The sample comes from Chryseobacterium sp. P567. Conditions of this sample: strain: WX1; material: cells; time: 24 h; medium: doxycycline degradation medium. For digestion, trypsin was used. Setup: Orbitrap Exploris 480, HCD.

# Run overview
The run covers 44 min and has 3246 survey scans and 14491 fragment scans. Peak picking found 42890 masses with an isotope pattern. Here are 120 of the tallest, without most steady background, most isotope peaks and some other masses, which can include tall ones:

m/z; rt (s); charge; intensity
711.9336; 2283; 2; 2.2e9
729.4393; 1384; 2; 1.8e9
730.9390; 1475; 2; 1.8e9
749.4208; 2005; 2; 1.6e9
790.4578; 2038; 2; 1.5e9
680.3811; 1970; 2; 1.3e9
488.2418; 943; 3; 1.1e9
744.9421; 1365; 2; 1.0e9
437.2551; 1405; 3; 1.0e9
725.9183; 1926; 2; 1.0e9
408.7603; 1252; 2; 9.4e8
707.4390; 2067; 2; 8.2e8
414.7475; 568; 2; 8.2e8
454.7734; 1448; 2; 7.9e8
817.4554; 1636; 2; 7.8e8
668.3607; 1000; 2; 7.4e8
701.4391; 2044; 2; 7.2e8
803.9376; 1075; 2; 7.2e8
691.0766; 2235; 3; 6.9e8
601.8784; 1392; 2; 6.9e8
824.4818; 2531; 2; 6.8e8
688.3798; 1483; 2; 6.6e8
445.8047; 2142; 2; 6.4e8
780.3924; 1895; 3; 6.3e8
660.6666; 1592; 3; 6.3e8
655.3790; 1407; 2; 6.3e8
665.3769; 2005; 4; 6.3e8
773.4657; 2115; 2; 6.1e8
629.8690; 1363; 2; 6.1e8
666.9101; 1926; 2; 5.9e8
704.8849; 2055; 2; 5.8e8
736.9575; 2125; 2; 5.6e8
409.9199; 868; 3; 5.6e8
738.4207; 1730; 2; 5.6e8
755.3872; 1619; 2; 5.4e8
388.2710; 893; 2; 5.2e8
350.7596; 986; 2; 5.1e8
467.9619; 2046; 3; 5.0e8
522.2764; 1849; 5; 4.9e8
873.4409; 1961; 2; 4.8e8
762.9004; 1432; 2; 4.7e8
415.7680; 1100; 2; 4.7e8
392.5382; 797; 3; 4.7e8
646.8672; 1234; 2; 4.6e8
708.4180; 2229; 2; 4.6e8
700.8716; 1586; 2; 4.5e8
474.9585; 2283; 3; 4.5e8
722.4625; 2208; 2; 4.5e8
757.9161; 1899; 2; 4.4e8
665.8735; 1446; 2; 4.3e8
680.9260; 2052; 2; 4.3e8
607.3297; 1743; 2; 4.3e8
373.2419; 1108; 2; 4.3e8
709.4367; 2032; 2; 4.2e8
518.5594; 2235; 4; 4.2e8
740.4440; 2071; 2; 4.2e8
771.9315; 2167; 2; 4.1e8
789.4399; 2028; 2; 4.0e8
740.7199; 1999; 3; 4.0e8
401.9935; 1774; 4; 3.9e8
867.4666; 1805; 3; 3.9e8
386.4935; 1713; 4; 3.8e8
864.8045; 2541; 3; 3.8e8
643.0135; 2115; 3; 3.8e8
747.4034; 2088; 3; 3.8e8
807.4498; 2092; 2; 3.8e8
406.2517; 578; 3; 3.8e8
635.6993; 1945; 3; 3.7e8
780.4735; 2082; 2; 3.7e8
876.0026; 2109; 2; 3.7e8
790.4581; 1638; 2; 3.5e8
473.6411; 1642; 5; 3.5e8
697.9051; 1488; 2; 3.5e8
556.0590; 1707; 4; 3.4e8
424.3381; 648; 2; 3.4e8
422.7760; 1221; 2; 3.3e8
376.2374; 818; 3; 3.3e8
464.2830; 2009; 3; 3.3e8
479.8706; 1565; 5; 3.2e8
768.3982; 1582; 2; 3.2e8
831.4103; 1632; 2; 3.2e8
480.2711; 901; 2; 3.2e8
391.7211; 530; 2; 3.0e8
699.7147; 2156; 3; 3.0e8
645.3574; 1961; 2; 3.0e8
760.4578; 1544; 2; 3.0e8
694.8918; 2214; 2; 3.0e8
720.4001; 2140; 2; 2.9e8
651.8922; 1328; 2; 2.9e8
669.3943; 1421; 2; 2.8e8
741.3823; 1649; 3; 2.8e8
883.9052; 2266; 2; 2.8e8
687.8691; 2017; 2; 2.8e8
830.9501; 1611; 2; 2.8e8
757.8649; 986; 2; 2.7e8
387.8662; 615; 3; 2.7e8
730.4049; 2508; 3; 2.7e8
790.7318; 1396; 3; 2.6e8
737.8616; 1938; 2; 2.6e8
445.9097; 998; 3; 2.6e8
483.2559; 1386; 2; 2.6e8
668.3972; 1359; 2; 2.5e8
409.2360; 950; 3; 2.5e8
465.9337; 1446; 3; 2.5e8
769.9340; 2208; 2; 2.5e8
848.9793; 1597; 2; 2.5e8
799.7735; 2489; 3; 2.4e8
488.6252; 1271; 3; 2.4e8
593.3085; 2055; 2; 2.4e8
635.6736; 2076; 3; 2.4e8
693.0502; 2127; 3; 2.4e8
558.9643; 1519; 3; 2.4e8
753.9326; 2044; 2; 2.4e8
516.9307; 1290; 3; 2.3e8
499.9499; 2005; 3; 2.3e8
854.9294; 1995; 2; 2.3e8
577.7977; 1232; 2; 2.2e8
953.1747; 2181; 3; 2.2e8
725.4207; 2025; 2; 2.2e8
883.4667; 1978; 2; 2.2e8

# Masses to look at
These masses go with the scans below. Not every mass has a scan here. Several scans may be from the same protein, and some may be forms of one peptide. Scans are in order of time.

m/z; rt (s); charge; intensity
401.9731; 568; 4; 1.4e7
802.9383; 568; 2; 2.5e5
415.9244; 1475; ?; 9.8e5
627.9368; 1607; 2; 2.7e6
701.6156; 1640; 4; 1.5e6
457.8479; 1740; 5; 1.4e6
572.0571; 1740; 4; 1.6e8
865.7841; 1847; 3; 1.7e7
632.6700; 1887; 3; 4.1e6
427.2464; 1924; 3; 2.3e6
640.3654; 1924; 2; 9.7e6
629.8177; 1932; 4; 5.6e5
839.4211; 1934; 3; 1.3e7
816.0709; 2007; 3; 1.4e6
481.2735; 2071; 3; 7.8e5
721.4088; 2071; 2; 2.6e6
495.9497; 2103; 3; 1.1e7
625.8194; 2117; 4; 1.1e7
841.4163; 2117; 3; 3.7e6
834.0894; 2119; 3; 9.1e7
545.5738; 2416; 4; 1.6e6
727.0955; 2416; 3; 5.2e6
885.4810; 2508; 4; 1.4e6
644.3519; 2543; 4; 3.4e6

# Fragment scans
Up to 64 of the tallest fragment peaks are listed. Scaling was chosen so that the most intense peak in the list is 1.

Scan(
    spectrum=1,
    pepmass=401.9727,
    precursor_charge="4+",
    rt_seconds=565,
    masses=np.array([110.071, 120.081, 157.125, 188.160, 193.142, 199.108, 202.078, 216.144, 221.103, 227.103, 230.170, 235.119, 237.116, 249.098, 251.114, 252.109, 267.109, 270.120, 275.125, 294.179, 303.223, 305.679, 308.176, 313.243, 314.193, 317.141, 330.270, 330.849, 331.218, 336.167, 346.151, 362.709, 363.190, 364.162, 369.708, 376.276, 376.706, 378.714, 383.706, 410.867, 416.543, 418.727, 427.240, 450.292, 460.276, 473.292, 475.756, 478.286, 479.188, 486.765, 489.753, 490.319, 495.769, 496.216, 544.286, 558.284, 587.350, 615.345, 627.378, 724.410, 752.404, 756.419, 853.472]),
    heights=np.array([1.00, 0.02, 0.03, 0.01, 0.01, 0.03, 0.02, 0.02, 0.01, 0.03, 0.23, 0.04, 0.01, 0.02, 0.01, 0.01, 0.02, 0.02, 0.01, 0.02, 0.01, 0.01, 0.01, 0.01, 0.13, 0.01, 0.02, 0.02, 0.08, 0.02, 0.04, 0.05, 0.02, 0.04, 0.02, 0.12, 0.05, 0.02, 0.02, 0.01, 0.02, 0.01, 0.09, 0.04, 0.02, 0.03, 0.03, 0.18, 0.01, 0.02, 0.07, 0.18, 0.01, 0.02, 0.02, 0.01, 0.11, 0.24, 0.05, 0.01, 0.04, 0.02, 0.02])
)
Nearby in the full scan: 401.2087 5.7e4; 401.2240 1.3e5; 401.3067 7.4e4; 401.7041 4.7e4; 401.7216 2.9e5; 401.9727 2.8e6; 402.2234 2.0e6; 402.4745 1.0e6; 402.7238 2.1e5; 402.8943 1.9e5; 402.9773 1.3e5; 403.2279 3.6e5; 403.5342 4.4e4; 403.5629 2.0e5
Shortlist:
1) [+229.1629]-TFHHPEHNK[+229.1629] - confident, 99%
Source protein: Metal-dependent hydrolase (EG352_02890, A0AAD0YSV0, Chryseobacterium indologenes)
Identified fragments: [(110.071, "immonium H"), (120.081, "immonium F"), (199.108, "internal PE-CO"), (227.103, "internal PE"), (230.170, "tag ion"), (235.119, "internal HP"), (249.098, "internal EH-H2O"), (252.109, "internal HN"), (267.109, "internal EH"), (275.125, "internal HH"), (303.223, "a1"), (305.679, "y3-NH3(2+)"), (308.176, "b3(2+)"), (314.193, "y3(2+)"), (330.849, "y6(3+)"), (331.218, "b1"), (346.151, "internal HPE-H2O"), (364.162, "internal HPE"), (369.708, "y4-H2O(2+)"), (376.276, "y1"), (376.706, "b4(2+)"), (378.714, "y4(2+)"), (418.727, "y5-NH3(2+)"), (427.240, "y5(2+)"), (450.292, "a2"), (460.276, "b2-H2O"), (473.292, "y2-NH3"), (478.286, "b2"), (486.765, "y6-H2O(2+)"), (489.753, "b6(2+)"), (490.319, "y2"), (495.769, "y6(2+)"), (558.284, "b7(2+)"), (587.350, "a3"), (615.345, "b3"), (627.378, "y3"), (724.410, "a4"), (752.404, "b4"), (756.419, "y4"), (853.472, "y5")]

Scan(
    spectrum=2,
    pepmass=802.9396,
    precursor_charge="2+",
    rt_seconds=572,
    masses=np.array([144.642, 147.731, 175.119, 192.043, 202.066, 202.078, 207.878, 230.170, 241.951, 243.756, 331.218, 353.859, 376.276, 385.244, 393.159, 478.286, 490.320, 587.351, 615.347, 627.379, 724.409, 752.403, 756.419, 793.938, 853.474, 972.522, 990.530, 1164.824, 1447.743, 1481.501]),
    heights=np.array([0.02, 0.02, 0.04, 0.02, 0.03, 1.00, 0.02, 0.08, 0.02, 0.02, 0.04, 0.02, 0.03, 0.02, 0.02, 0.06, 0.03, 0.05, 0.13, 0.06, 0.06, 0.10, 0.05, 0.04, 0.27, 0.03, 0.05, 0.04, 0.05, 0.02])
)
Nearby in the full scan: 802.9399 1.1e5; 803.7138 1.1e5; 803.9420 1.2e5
The same neutral mass as scan 1, in a different charge state and at about the same time. Recurring here: that scan's b2, b3, b4, y1, y2, y3, y4 and y5.
Shortlist:
1) [+229.1629]-TFHHPEHNK[+229.1629] - confident, 99%
Source protein: Metal-dependent hydrolase (EG352_02890, A0AAD0YSV0, Chryseobacterium indologenes)
Identified fragments: [(230.170, "tag ion"), (331.218, "b1"), (376.276, "y1"), (478.286, "b2"), (490.320, "y2"), (587.351, "a3"), (615.347, "b3"), (627.379, "y3"), (724.409, "a4"), (752.403, "b4"), (756.419, "y4"), (793.938, "parent-H2O(2+)"), (853.474, "y5"), (972.522, "y6-H2O"), (990.530, "y6")]

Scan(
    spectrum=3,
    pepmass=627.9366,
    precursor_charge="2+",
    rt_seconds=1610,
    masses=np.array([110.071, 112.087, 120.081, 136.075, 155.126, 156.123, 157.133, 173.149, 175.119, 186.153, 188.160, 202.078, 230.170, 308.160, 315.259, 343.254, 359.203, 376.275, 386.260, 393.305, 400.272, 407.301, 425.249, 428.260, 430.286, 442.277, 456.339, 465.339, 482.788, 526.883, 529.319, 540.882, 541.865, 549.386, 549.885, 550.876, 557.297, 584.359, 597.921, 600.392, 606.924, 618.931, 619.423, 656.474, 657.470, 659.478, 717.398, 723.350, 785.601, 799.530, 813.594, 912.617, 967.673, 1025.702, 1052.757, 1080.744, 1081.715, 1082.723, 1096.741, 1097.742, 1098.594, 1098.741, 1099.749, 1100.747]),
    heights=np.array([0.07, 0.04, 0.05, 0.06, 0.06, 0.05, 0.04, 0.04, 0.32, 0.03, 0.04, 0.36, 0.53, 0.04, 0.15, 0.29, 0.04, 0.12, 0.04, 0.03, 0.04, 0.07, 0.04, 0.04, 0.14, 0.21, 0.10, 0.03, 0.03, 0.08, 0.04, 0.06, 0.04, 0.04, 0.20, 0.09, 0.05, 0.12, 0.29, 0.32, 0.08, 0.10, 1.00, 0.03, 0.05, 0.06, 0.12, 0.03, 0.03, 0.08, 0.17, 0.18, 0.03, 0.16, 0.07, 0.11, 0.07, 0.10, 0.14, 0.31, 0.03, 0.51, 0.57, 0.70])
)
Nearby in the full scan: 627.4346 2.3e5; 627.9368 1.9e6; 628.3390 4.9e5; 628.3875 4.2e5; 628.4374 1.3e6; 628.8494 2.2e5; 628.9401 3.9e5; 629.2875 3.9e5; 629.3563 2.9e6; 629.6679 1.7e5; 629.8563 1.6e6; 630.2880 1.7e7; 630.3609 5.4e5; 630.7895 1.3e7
Shortlist: not identified

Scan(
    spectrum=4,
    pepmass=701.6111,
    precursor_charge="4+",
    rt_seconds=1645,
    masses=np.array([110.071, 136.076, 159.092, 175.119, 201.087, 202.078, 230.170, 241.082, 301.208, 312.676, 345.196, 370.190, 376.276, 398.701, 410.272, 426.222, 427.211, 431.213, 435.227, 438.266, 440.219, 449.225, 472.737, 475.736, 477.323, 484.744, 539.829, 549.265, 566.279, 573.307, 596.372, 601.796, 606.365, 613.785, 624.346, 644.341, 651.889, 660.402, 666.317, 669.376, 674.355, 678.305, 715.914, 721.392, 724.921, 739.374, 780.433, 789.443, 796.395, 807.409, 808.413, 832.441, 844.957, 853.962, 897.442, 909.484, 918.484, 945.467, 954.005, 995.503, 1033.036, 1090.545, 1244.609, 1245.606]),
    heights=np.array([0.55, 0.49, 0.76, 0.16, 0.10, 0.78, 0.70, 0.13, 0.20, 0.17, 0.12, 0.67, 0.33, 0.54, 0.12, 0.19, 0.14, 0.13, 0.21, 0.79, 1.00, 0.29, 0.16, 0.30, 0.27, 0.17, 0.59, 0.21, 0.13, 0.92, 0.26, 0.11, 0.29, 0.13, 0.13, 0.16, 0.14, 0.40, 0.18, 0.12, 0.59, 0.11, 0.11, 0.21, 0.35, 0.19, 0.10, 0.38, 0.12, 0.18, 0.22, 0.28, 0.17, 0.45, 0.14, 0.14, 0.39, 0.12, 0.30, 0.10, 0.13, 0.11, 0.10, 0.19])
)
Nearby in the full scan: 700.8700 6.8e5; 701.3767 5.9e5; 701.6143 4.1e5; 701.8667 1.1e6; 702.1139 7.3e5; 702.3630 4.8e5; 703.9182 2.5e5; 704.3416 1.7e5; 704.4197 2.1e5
Shortlist:
1) [+229.1629]-AHWDGTAEEEEQIK[+229.1629]DETK[+229.1629] - confident, 99%
Source protein: Proline--tRNA ligase (proS, A0A1N7NHM6, Chryseobacterium gambrini)
Identified fragments: [(110.071, "immonium H"), (159.092, "immonium W"), (201.087, "internal AE"), (230.170, "tag ion"), (301.208, "b1"), (312.676, "b3(2+)"), (370.190, "b4(2+)"), (376.276, "y1"), (398.701, "b5(2+)"), (410.272, "a2"), (438.266, "b2"), (440.219, "b6-H2O(2+)"), (449.225, "b6(2+)"), (475.736, "b7-H2O(2+)"), (477.323, "y2"), (484.744, "b7(2+)"), (539.829, "y5(2+)"), (549.265, "b8(2+)"), (596.372, "y6(2+)"), (606.365, "y3"), (613.785, "b9(2+)"), (624.346, "b3"), (651.889, "y7-NH3(2+)"), (660.402, "y7(2+)"), (678.305, "b10(2+)"), (715.914, "y8-H2O(2+)"), (721.392, "y4"), (724.921, "y8(2+)"), (739.374, "b4"), (780.433, "y9-H2O(2+)"), (789.443, "y9(2+)"), (796.395, "b5"), (844.957, "y10-H2O(2+)"), (853.962, "y10(2+)"), (897.442, "b6"), (909.484, "y11-H2O(2+)"), (918.484, "y11(2+)"), (954.005, "y12(2+)"), (1033.036, "y14(2+)"), (1090.545, "y15(2+)")]

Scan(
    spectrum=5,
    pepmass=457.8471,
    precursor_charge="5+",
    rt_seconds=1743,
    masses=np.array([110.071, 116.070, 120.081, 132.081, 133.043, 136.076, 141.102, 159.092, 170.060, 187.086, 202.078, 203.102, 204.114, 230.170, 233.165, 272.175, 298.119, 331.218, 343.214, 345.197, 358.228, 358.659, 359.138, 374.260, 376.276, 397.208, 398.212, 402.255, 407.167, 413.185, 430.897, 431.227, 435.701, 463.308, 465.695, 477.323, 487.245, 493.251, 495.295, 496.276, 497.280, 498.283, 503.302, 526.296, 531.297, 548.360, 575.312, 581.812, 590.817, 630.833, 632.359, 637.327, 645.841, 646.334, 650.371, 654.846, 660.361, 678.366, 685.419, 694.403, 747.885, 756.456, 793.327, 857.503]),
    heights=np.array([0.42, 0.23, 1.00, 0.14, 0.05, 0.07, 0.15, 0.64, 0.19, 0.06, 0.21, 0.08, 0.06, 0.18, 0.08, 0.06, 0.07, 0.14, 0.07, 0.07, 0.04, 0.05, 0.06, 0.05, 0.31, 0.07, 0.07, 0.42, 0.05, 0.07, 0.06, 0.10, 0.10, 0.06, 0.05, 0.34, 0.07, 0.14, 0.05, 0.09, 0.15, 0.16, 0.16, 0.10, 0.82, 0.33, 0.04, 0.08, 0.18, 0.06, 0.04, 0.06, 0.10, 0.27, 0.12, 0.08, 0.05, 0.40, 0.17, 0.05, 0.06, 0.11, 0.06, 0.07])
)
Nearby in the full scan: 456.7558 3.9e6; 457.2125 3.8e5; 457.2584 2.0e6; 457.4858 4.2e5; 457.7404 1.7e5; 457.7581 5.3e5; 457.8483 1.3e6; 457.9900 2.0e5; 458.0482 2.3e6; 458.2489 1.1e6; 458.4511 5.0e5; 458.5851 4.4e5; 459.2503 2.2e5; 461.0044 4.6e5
Shortlist:
1) [+229.1629]-TAEFLWQEGHTAHATK[+229.1629] - confident, 99%
Source protein: Proline--tRNA ligase (proS, A0A1N7NHM6, Chryseobacterium gambrini)
Identified fragments: [(110.071, "immonium H"), (120.081, "immonium F"), (159.092, "immonium W"), (230.170, "tag ion"), (331.218, "b1"), (343.214, "y4(2+)"), (374.260, "a2"), (376.276, "y1"), (402.255, "b2"), (477.323, "y2"), (503.302, "a3"), (526.296, "y8(2+)"), (531.297, "b3"), (548.360, "y3"), (581.812, "y9-H2O(2+)"), (590.817, "y9(2+)"), (645.841, "y10-H2O(2+)"), (646.334, "y10-NH3(2+)"), (650.371, "a4"), (654.846, "y10(2+)"), (660.361, "b4-H2O"), (678.366, "b4"), (685.419, "y4"), (747.885, "y11(2+)"), (756.456, "y5"), (857.503, "y6")]

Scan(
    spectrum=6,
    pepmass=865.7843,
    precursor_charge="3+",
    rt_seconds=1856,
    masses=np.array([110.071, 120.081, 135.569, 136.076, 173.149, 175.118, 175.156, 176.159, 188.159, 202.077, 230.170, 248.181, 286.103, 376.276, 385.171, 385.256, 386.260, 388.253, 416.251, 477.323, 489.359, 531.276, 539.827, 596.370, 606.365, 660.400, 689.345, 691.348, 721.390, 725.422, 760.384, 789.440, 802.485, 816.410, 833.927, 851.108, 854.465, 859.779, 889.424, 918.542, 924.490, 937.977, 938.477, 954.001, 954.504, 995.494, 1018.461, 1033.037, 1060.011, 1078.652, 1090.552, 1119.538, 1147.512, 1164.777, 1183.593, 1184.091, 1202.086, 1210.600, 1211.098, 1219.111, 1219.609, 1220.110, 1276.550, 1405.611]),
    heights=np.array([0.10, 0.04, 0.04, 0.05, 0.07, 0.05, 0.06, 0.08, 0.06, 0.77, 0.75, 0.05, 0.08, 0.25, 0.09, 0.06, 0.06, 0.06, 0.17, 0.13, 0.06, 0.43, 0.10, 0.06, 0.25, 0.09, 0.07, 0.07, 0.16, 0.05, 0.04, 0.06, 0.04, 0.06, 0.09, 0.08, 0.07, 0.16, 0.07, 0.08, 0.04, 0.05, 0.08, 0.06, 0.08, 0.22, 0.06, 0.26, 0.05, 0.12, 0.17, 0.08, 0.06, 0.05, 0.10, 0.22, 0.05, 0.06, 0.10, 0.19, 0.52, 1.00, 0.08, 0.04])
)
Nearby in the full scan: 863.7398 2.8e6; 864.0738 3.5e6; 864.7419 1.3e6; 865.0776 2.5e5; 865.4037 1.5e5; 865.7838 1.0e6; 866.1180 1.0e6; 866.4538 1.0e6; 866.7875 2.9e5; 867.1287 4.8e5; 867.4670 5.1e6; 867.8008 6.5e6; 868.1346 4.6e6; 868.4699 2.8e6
Compared with scan 4, the neutral mass is about 208.08 Da lighter. Shared peaks include scan 4's y4, y5(2+), y6(2+), y7(2+), y9(2+), y12(2+), y14(2+) and y15(2+). Shifted by that mass: scan 4's b3 to 416.251 (b1 here), b4 to 531.276 (b2 here), b6 to 689.345 (b4 here).
Shortlist:
1) [+229.1629]-WDGTAEEEEQIK[+229.1629]DETK[+229.1629] - confident, 99%
Source protein: Proline--tRNA ligase (proS, A0A1N7NHM6, Chryseobacterium gambrini)
Identified fragments: [(230.170, "tag ion"), (376.276, "y1"), (388.253, "a1"), (416.251, "b1"), (477.323, "y2"), (531.276, "b2"), (539.827, "y5(2+)"), (596.370, "y6(2+)"), (606.365, "y3"), (660.400, "y7(2+)"), (689.345, "b4"), (721.390, "y4"), (760.384, "b5"), (789.440, "y9(2+)"), (859.779, "parent-H2O(3+)"), (889.424, "b6"), (937.977, "b12(2+)"), (938.477, "b12(2+) iso1"), (954.001, "y12(2+)"), (954.504, "y12(2+) iso1"), (995.494, "b13(2+)"), (1018.461, "b7"), (1033.037, "y14(2+)"), (1060.011, "b14(2+)"), (1078.652, "y5"), (1090.552, "y15(2+)"), (1147.512, "b8"), (1276.550, "b9")]

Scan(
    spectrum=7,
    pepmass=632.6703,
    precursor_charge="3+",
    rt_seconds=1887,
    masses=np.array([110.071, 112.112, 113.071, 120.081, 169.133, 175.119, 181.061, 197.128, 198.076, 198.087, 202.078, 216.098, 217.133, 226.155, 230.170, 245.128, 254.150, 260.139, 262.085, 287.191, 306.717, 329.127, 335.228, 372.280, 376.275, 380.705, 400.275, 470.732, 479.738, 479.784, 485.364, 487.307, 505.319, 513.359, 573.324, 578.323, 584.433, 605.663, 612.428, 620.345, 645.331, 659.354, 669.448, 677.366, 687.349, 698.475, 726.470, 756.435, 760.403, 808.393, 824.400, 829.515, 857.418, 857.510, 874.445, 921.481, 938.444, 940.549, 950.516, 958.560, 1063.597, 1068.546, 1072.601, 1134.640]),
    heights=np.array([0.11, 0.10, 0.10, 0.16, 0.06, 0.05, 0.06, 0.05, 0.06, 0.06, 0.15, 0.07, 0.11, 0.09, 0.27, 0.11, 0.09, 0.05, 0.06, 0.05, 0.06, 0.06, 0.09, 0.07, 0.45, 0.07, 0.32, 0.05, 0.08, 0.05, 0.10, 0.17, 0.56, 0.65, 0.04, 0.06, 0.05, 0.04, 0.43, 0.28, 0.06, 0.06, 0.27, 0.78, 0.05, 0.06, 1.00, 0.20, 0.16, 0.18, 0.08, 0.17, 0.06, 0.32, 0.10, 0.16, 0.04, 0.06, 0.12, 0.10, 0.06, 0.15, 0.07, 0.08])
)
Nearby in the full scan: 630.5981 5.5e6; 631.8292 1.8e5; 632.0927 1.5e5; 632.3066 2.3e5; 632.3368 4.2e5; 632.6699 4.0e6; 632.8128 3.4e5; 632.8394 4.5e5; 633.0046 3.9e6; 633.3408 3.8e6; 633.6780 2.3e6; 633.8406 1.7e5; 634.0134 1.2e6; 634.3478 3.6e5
Shortlist:
1) [+229.1629]-GLIVGGMTNM[+15.9949]GDEK[+229.1629] - confident, 99%
Source protein: LD-carboxypeptidase (EU348_19180, A0A411DS46, Chryseobacterium indologenes)
Identified fragments: [(198.087, "internal TN-H2O"), (216.098, "internal TN"), (230.170, "tag ion"), (262.085, "internal NM[+15.9949]"), (287.191, "b1"), (372.280, "a2"), (376.275, "y1"), (400.275, "b2"), (485.364, "a3"), (487.307, "y2-H2O"), (505.319, "y2"), (513.359, "b3"), (584.433, "a4"), (612.428, "b4"), (620.345, "y3"), (659.354, "y4-H2O"), (669.448, "b5"), (677.366, "y4"), (698.475, "a6"), (726.470, "b6"), (760.403, "y5-CH4SO"), (824.400, "y5"), (829.515, "a7"), (857.510, "b7"), (874.445, "y6-CH4SO"), (938.444, "y6"), (940.549, "b8-H2O"), (958.560, "b8"), (1072.601, "b9")]

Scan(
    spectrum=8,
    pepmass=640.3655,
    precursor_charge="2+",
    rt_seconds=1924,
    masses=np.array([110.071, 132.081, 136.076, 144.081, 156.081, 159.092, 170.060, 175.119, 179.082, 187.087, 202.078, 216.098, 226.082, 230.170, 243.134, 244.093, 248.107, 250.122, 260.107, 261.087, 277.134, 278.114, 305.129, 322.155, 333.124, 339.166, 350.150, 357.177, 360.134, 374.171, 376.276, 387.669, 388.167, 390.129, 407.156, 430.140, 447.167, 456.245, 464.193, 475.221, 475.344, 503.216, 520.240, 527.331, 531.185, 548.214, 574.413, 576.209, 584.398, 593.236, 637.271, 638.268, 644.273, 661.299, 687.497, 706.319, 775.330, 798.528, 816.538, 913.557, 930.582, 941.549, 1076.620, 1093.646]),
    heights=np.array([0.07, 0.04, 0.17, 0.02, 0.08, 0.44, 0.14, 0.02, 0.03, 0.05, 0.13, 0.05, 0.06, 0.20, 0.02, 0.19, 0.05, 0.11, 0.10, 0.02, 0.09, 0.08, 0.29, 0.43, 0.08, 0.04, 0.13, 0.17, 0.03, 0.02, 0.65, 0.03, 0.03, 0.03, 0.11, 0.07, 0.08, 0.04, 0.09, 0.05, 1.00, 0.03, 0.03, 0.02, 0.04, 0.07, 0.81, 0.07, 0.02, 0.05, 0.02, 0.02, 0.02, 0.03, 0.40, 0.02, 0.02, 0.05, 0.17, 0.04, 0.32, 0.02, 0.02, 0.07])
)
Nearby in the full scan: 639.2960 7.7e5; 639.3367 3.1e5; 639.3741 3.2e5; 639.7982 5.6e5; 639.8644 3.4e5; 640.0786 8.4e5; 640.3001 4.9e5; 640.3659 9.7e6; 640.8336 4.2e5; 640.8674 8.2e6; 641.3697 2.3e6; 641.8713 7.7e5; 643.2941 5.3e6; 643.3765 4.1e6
Shortlist:
1) WYNELVVK[+229.1629] - confident, 99%
Source protein: Proline--tRNA ligase (proS, A0A1N7NHM6, Chryseobacterium gambrini)
Identified fragments: [(136.076, "immonium Y"), (159.092, "immonium W"), (216.098, "internal NE-CO"), (226.082, "internal NE-H2O"), (230.170, "tag ion"), (243.134, "internal EL"), (244.093, "internal NE"), (278.114, "internal YN"), (322.155, "a2"), (339.166, "internal NEL-H2O"), (350.150, "b2"), (357.177, "internal NEL"), (376.276, "y1"), (407.156, "internal YNE"), (447.167, "b3-NH3"), (456.245, "internal NELV"), (464.193, "b3"), (475.344, "y2"), (520.240, "internal YNEL"), (574.413, "y3"), (576.209, "b4-NH3"), (593.236, "b4"), (687.497, "y4"), (706.319, "b5"), (798.528, "y5-H2O"), (816.538, "y5"), (913.557, "y6-NH3"), (930.582, "y6"), (1076.620, "y7-NH3"), (1093.646, "y7")]

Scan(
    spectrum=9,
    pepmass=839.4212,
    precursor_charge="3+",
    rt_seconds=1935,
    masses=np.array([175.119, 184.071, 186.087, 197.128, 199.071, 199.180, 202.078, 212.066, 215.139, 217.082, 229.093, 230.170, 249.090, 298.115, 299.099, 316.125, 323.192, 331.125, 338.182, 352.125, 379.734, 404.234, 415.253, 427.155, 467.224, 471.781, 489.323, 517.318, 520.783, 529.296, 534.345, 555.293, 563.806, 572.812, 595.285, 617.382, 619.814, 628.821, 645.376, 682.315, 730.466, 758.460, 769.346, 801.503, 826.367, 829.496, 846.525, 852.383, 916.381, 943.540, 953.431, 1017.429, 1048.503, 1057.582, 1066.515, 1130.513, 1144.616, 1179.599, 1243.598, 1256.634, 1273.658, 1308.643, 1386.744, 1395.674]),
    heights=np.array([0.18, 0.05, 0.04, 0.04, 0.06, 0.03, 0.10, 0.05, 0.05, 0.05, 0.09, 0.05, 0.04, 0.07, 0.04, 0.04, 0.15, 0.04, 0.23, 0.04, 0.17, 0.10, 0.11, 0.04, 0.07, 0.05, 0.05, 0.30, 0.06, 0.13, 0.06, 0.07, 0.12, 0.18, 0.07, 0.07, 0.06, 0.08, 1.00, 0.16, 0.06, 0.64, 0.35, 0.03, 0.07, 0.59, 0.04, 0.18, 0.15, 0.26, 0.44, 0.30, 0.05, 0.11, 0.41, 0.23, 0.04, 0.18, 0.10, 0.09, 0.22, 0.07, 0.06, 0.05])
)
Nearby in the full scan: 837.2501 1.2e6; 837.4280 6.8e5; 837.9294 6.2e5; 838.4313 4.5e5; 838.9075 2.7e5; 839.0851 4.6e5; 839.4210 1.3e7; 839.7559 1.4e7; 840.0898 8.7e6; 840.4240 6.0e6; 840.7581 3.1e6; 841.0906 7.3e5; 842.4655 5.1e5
Shortlist:
1) [+229.1629]-SSLQLANNSEILTM[+15.9949]SSQEYR - confident, 99%
Source protein: M48 family peptidase (EU348_13420, A0A411DP76, Chryseobacterium indologenes)
Identified fragments: [(175.119, "y1"), (186.087, "internal AN"), (197.128, "internal LT-H2O"), (199.071, "internal SE-H2O"), (215.139, "internal LT"), (217.082, "internal SE"), (229.093, "internal NN"), (230.170, "tag ion"), (249.090, "internal TM[+15.9949]"), (298.115, "internal NNS-H2O"), (316.125, "internal NNS"), (331.125, "internal NSE"), (338.182, "y2"), (404.234, "b2"), (467.224, "y3"), (489.323, "a3"), (517.318, "b3"), (595.285, "y4"), (617.382, "a4"), (645.376, "b4"), (682.315, "y5"), (730.466, "a5"), (758.460, "b5"), (769.346, "y6"), (801.503, "a6"), (829.496, "b6"), (852.383, "y7-CH4SO"), (916.381, "y7"), (943.540, "b7"), (953.431, "y8-CH4SO"), (1017.429, "y8"), (1048.503, "y18-NH3(2+)"), (1057.582, "b8"), (1066.515, "y9-CH4SO"), (1130.513, "y9"), (1144.616, "b9"), (1179.599, "y10-CH4SO"), (1243.598, "y10"), (1256.634, "b10-NH3"), (1273.658, "b10"), (1308.643, "y11-CH4SO"), (1386.744, "b11"), (1395.674, "y12-CH4SO")]

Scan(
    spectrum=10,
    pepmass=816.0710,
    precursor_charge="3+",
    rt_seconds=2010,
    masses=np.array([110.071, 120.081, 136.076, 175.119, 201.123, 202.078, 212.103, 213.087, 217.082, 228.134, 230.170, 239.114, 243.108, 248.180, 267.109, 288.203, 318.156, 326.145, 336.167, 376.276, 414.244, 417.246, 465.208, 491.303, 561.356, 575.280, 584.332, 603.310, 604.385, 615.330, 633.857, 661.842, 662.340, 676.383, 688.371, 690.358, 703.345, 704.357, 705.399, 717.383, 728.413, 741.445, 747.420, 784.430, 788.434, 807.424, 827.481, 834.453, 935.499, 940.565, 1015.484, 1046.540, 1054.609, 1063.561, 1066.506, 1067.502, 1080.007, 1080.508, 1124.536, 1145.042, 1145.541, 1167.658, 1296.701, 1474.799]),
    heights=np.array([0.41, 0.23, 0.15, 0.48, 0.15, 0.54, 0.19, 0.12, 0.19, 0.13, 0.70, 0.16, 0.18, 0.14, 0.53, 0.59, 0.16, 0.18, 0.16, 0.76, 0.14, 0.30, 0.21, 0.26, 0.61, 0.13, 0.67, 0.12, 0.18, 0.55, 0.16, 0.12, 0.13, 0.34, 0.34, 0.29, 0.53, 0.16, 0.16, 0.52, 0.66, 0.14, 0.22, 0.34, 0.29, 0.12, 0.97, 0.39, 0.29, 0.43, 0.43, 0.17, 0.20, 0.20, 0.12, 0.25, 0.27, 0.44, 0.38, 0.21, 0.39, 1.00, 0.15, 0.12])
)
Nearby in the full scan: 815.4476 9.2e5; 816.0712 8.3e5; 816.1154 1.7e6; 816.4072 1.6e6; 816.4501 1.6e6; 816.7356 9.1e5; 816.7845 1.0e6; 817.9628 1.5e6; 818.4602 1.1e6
Shortlist:
1) [+229.1629]-GQGMTFSEVRPYQFGDEIR - probable, 90%
Source protein: DUF58 domain-containing protein (EG352_09255, A0AAD0YZU6, Chryseobacterium indologenes)
Identified fragments: [(120.081, "immonium F"), (136.076, "immonium Y"), (175.119, "y1"), (230.170, "tag ion"), (288.203, "y2"), (417.246, "y3"), (603.310, "b4"), (661.842, "b10(2+)"), (662.340, "b10(2+) iso1"), (690.358, "y11(2+)"), (704.357, "b5"), (1015.484, "b16(2+)"), (1067.502, "b8"), (1080.007, "b17(2+)"), (1080.508, "y18(2+)"), (1124.536, "y9")]

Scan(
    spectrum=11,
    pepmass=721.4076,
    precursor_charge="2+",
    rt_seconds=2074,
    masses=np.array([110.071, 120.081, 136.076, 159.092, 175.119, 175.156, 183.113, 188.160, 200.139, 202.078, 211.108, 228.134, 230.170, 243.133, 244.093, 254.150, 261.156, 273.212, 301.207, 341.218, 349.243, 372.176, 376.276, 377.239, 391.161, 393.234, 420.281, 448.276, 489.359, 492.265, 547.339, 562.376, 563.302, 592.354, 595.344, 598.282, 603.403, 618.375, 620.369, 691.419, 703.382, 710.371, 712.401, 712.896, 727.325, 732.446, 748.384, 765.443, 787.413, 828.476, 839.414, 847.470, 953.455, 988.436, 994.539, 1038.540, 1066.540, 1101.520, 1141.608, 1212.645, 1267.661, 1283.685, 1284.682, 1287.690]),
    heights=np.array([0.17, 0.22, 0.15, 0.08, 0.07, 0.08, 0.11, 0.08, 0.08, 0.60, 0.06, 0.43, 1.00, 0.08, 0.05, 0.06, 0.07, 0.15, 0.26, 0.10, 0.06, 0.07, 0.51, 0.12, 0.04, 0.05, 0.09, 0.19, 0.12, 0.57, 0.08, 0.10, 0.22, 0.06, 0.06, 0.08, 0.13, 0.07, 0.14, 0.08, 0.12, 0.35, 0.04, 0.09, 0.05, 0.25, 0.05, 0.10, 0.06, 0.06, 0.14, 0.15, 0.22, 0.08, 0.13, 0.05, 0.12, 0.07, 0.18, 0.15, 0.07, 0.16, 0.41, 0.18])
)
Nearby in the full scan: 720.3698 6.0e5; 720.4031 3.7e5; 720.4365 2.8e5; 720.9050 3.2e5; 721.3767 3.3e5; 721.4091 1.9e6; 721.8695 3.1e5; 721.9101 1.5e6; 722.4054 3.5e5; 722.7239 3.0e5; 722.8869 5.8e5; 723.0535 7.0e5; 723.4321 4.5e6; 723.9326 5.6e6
Shortlist:
1) [+229.1629]-AFFDENIK[+229.1629] - confident, 99%
Source protein: Glutamyl-tRNA reductase (hemA, A0A411DRM1, Chryseobacterium indologenes)
Identified fragments: [(120.081, "immonium F"), (230.170, "tag ion"), (273.212, "a1"), (301.207, "b1"), (376.276, "y1"), (420.281, "a2"), (448.276, "b2"), (489.359, "y2"), (595.344, "b3"), (603.403, "y3"), (710.371, "b4"), (712.401, "parent-H2O(2+)"), (712.896, "parent-NH3(2+)"), (732.446, "y4"), (839.414, "b5"), (847.470, "y5"), (953.455, "b6"), (994.539, "y6"), (1038.540, "a7"), (1066.540, "b7"), (1141.608, "y7")]

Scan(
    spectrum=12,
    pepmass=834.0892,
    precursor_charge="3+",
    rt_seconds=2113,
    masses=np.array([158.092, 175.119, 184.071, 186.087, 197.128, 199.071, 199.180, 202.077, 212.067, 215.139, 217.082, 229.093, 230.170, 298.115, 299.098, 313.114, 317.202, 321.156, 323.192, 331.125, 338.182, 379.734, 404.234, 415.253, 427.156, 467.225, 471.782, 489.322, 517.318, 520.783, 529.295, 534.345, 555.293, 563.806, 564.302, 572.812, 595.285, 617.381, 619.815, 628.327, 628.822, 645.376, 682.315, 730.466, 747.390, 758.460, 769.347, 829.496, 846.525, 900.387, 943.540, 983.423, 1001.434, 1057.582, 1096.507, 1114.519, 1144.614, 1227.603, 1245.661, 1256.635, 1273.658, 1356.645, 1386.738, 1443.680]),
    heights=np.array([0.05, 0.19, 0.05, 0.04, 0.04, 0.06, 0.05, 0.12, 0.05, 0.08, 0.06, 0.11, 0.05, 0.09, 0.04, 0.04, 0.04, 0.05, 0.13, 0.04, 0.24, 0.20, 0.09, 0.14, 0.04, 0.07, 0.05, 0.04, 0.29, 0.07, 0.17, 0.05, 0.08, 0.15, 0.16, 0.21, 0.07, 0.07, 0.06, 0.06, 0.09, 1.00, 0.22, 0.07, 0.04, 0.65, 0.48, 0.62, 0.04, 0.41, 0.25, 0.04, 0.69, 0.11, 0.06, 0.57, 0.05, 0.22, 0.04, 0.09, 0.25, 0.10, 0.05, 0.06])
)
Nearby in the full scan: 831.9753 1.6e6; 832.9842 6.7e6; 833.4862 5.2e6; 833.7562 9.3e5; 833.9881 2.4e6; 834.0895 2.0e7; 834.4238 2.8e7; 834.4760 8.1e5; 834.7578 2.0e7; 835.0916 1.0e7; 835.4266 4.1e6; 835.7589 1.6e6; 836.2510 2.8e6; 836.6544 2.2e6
Against scan 9, the neutral mass is about 16.00 Da lighter. Recurring here: that scan's b10, b11, y1, y2, y3, y4, y5 and y6. Shifted by that mass: that scan's y7 to 900.387, y8 to 1001.434, y9 to 1114.519, y10 to 1227.603.
Shortlist:
1) [+229.1629]-SSLQLANNSEILTMSSQEYR - confident, 99%
Source protein: M48 family peptidase (EU348_13420, A0A411DP76, Chryseobacterium indologenes)
Identified fragments: [(158.092, "y1-NH3"), (175.119, "y1"), (186.087, "internal AN"), (197.128, "internal LT-H2O"), (199.071, "internal SE-H2O"), (215.139, "internal LT"), (217.082, "internal SE"), (229.093, "internal NN"), (230.170, "tag ion"), (313.114, "internal NSE-H2O"), (317.202, "b1"), (321.156, "y2-NH3"), (331.125, "internal NSE"), (338.182, "y2"), (404.234, "b2"), (467.225, "y3"), (489.322, "a3"), (517.318, "b3"), (595.285, "y4"), (617.381, "a4"), (645.376, "b4"), (682.315, "y5"), (730.466, "a5"), (758.460, "b5"), (769.347, "y6"), (829.496, "b6"), (900.387, "y7"), (943.540, "b7"), (983.423, "y8-H2O"), (1001.434, "y8"), (1057.582, "b8"), (1096.507, "y9-H2O"), (1114.519, "y9"), (1144.614, "b9"), (1227.603, "y10"), (1245.661, "a10"), (1256.635, "b10-NH3"), (1273.658, "b10"), (1356.645, "y11"), (1386.738, "b11"), (1443.680, "y12")]

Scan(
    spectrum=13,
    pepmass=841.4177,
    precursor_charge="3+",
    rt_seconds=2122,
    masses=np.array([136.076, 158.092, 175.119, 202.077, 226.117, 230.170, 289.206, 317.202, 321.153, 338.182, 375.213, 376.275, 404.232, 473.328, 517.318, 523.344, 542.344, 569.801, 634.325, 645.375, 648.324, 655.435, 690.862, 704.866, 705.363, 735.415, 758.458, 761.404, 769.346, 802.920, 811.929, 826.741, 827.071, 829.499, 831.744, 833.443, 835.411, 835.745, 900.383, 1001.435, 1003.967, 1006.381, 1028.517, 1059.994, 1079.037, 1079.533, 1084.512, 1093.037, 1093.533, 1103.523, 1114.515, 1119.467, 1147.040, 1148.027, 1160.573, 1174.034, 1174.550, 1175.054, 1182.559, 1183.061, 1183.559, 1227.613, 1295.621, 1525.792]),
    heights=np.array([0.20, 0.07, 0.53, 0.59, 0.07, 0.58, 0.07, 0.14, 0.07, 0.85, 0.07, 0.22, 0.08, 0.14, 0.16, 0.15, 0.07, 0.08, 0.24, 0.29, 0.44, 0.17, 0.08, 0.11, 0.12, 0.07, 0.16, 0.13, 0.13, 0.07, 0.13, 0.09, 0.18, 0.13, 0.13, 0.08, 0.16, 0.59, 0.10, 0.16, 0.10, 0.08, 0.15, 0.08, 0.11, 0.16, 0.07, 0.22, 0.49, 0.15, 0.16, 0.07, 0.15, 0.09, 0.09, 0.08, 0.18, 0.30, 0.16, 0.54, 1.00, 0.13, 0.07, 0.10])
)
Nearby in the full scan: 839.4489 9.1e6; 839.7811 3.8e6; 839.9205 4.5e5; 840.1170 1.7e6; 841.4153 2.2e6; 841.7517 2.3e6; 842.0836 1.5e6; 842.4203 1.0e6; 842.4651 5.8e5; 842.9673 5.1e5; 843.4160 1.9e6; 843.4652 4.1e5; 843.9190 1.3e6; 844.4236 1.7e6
Against scan 12, the neutral mass is about 21.99 Da heavier. The peaks in common include that scan's b6, y1, y2, y6, y7, y8, y9 and y10. Shifted by that mass: scan 12's b10 to 1295.621.
Shortlist:
1) [+229.1629]-SSLQLANNSEILTMSSQEYR with a sodium ion in place of a proton (+21.982 Da) (unlocalised) - probable, 90%
Source protein: M48 family peptidase (EU348_13420, A0A411DP76, Chryseobacterium indologenes)
Identified fragments: [(136.076, "immonium Y"), (158.092, "y1-NH3"), (175.119, "y1"), (230.170, "tag ion"), (289.206, "a1"), (317.202, "b1"), (321.153, "y2-NH3"), (338.182, "y2"), (404.232, "b2"), (517.318, "b3"), (645.375, "b4"), (758.458, "b5"), (769.346, "y6"), (829.499, "b6"), (835.411, "parent-H2O(3+)"), (835.745, "parent-NH3(3+)"), (900.383, "y7"), (1001.435, "y8"), (1059.994, "y18(2+)"), (1103.523, "y19(2+)"), (1114.515, "y9"), (1227.613, "y10"), (1295.621, "b10")]

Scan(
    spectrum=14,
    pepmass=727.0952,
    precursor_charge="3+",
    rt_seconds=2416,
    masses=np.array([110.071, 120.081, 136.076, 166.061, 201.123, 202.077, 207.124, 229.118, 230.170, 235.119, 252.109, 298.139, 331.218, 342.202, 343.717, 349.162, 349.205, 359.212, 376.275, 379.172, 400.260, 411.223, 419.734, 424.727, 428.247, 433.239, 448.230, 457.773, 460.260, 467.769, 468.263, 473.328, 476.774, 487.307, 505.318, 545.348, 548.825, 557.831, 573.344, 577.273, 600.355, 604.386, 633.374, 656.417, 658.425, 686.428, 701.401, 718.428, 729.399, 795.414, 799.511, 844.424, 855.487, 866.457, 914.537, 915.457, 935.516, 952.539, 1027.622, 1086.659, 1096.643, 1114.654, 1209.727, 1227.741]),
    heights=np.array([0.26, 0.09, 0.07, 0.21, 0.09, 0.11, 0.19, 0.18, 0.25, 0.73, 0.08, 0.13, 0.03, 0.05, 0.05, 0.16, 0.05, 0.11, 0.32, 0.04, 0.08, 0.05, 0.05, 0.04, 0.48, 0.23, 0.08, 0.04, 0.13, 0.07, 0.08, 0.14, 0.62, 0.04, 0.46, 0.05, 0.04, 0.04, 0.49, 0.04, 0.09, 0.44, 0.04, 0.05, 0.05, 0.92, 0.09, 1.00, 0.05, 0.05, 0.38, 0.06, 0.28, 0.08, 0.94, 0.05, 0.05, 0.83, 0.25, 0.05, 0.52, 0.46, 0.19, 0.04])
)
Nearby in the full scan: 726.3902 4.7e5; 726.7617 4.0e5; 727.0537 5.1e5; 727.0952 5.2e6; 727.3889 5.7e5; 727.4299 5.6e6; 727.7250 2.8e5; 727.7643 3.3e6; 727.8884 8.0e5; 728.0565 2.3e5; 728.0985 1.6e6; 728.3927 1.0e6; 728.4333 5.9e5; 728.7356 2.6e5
Shortlist:
1) [+229.1629]-ETLIIDLSIPHNVEK[+229.1629] - confident, 99%
Source protein: Glutamyl-tRNA reductase (hemA, A0A411DRM1, Chryseobacterium indologenes)
Identified fragments: [(110.071, "immonium H"), (201.123, "internal LS"), (207.124, "internal PH-CO"), (229.118, "internal ID"), (230.170, "tag ion"), (235.119, "internal PH"), (252.109, "internal HN"), (331.218, "a1"), (342.202, "internal IID"), (349.162, "internal PHN"), (359.212, "b1"), (376.275, "y1"), (419.734, "y5-NH3(2+)"), (428.247, "y5(2+)"), (448.230, "internal PHNV"), (460.260, "b2"), (467.769, "y6-H2O(2+)"), (468.263, "y6-NH3(2+)"), (476.774, "y6(2+)"), (487.307, "y2-H2O"), (505.318, "y2"), (545.348, "a3"), (573.344, "b3"), (577.273, "internal PHNVE"), (604.386, "y3"), (633.374, "y9(2+)"), (686.428, "b4"), (701.401, "y4-NH3"), (718.428, "y4"), (799.511, "b5"), (855.487, "y5"), (914.537, "b6"), (935.516, "y6-NH3"), (952.539, "y6"), (1027.622, "b7"), (1086.659, "a8"), (1096.643, "b8-H2O"), (1114.654, "b8"), (1209.727, "b9-H2O"), (1227.741, "b9")]

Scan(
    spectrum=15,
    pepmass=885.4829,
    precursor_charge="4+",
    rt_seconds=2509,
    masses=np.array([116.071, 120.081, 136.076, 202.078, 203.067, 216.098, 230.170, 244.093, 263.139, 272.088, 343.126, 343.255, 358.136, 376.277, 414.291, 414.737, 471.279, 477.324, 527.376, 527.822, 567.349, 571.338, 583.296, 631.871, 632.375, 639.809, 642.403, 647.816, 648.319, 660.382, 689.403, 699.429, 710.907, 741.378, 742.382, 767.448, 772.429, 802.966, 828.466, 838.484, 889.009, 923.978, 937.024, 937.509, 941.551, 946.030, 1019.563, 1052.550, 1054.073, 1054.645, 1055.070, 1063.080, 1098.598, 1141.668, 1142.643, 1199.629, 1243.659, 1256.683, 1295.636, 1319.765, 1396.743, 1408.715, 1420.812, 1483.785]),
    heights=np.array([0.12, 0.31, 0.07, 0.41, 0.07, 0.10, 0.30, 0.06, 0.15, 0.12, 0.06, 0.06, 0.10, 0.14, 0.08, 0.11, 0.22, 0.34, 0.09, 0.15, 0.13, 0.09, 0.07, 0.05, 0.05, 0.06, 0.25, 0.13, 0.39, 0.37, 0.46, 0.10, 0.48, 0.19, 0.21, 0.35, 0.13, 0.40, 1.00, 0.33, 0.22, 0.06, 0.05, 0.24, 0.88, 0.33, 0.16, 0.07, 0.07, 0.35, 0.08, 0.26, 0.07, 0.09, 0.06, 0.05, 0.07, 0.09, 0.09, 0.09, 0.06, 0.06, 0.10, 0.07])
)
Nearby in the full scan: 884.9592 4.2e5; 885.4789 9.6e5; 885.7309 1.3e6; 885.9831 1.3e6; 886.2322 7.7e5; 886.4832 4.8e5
Shortlist:
1) [+229.1629]-LALDGELLSDSASFNTAALTGESK[+229.1629]PDTK[+229.1629] - possible, 50%
2) [+229.1629]-LALDGELISDSASFNTAALTGESK[+229.1629]PDTK[+229.1629] - possible, 50%
I/L variants: identical fragment masses.
Source protein: P-type Zn(2+) transporter (AOB46_14800, A0A0N0ZTF3, Chryseobacterium indologenes)
Identified fragments (first sequence): [(120.081, "immonium F"), (203.067, "internal SD"), (216.098, "internal NT"), (230.170, "tag ion"), (343.255, "b1"), (376.277, "y1"), (414.291, "b2"), (477.324, "y2"), (527.376, "b3"), (567.349, "y6(2+)"), (631.871, "y7(2+)"), (632.375, "y7(2+) iso1"), (642.403, "b4"), (660.382, "y8(2+)"), (689.403, "y4"), (699.429, "b5"), (710.907, "y9(2+)"), (767.448, "y10(2+)"), (802.966, "y11(2+)"), (828.466, "b6"), (838.484, "y12(2+)"), (889.009, "y13(2+)"), (937.024, "y14-H2O(2+)"), (937.509, "y14-NH3(2+)"), (941.551, "b7"), (946.030, "y14(2+)"), (1019.563, "y15(2+)"), (1054.073, "y16-H2O(2+)"), (1063.080, "y16(2+)"), (1098.598, "y17(2+)"), (1141.668, "b9"), (1199.629, "y19(2+)"), (1256.683, "b10"), (1319.765, "y8"), (1396.743, "b12-H2O"), (1420.812, "y9"), (1483.785, "b13-H2O")]

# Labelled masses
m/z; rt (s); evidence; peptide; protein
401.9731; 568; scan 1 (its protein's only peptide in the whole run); [+229.1629]-TFHHPEHNK[+229.1629]; Metal-dependent hydrolase (A0AAD0YSV0) (rests on one peptide)
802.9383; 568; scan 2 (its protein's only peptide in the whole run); [+229.1629]-TFHHPEHNK[+229.1629]; Metal-dependent hydrolase (A0AAD0YSV0) (rests on one peptide)
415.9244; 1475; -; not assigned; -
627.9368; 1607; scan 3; not assigned; -
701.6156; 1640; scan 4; [+229.1629]-AHWDGTAEEEEQIK[+229.1629]DETK[+229.1629]; proS
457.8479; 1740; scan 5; [+229.1629]-TAEFLWQEGHTAHATK[+229.1629]; proS
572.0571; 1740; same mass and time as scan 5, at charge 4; [+229.1629]-TAEFLWQEGHTAHATK[+229.1629]; proS
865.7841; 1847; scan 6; [+229.1629]-WDGTAEEEEQIK[+229.1629]DETK[+229.1629]; proS
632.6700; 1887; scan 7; [+229.1629]-GLIVGGMTNM[+15.9949]GDEK[+229.1629]; LD-carboxypeptidase (A0A411DS46)
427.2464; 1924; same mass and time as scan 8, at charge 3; WYNELVVK[+229.1629]; proS
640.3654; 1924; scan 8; WYNELVVK[+229.1629]; proS
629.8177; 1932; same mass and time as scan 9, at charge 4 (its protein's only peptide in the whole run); [+229.1629]-SSLQLANNSEILTM[+15.9949]SSQEYR; M48 family peptidase (A0A411DP76) (rests on one peptide)
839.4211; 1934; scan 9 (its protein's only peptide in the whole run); [+229.1629]-SSLQLANNSEILTM[+15.9949]SSQEYR; M48 family peptidase (A0A411DP76) (rests on one peptide)
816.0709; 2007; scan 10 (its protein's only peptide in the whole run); [+229.1629]-GQGMTFSEVRPYQFGDEIR; DUF58 domain-containing protein (A0AAD0YZU6) (rests on one peptide)
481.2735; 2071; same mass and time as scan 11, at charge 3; [+229.1629]-AFFDENIK[+229.1629]; hemA
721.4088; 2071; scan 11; [+229.1629]-AFFDENIK[+229.1629]; hemA
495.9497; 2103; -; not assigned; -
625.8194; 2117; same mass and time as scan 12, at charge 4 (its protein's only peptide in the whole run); [+229.1629]-SSLQLANNSEILTMSSQEYR; M48 family peptidase (A0A411DP76) (rests on one peptide)
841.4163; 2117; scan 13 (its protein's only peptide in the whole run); [+229.1629]-SSLQLANNSEILTMSSQEYR and a sodium ion in place of a proton (+21.982 Da), position not fixed by the fragments; M48 family peptidase (A0A411DP76) (rests on one peptide)
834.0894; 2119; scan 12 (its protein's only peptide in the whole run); [+229.1629]-SSLQLANNSEILTMSSQEYR; M48 family peptidase (A0A411DP76) (rests on one peptide)
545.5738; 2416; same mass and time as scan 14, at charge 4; [+229.1629]-ETLIIDLSIPHNVEK[+229.1629]; hemA
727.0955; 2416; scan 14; [+229.1629]-ETLIIDLSIPHNVEK[+229.1629]; hemA
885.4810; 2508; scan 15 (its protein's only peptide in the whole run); [+229.1629]-LALDGELLSDSASFNTAALTGESK[+229.1629]PDTK[+229.1629] (I or L uncertain); P-type Zn(2+) transporter (A0A0N0ZTF3) (rests on one peptide)
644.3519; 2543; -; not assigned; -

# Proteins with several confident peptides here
- Scans 4, 5, 6 and 8: 4 peptides of Proline--tRNA ligase (proS, A0A1N7NHM6, Chryseobacterium gambrini). These scans cover residues 14-21, 165-180 and 440-457 of its 491 residues.
- Scans 11 and 14: 2 peptides of Glutamyl-tRNA reductase (hemA, A0A411DRM1, Chryseobacterium indologenes). These scans cover residues 32-39 and 274-288 of its 424 residues.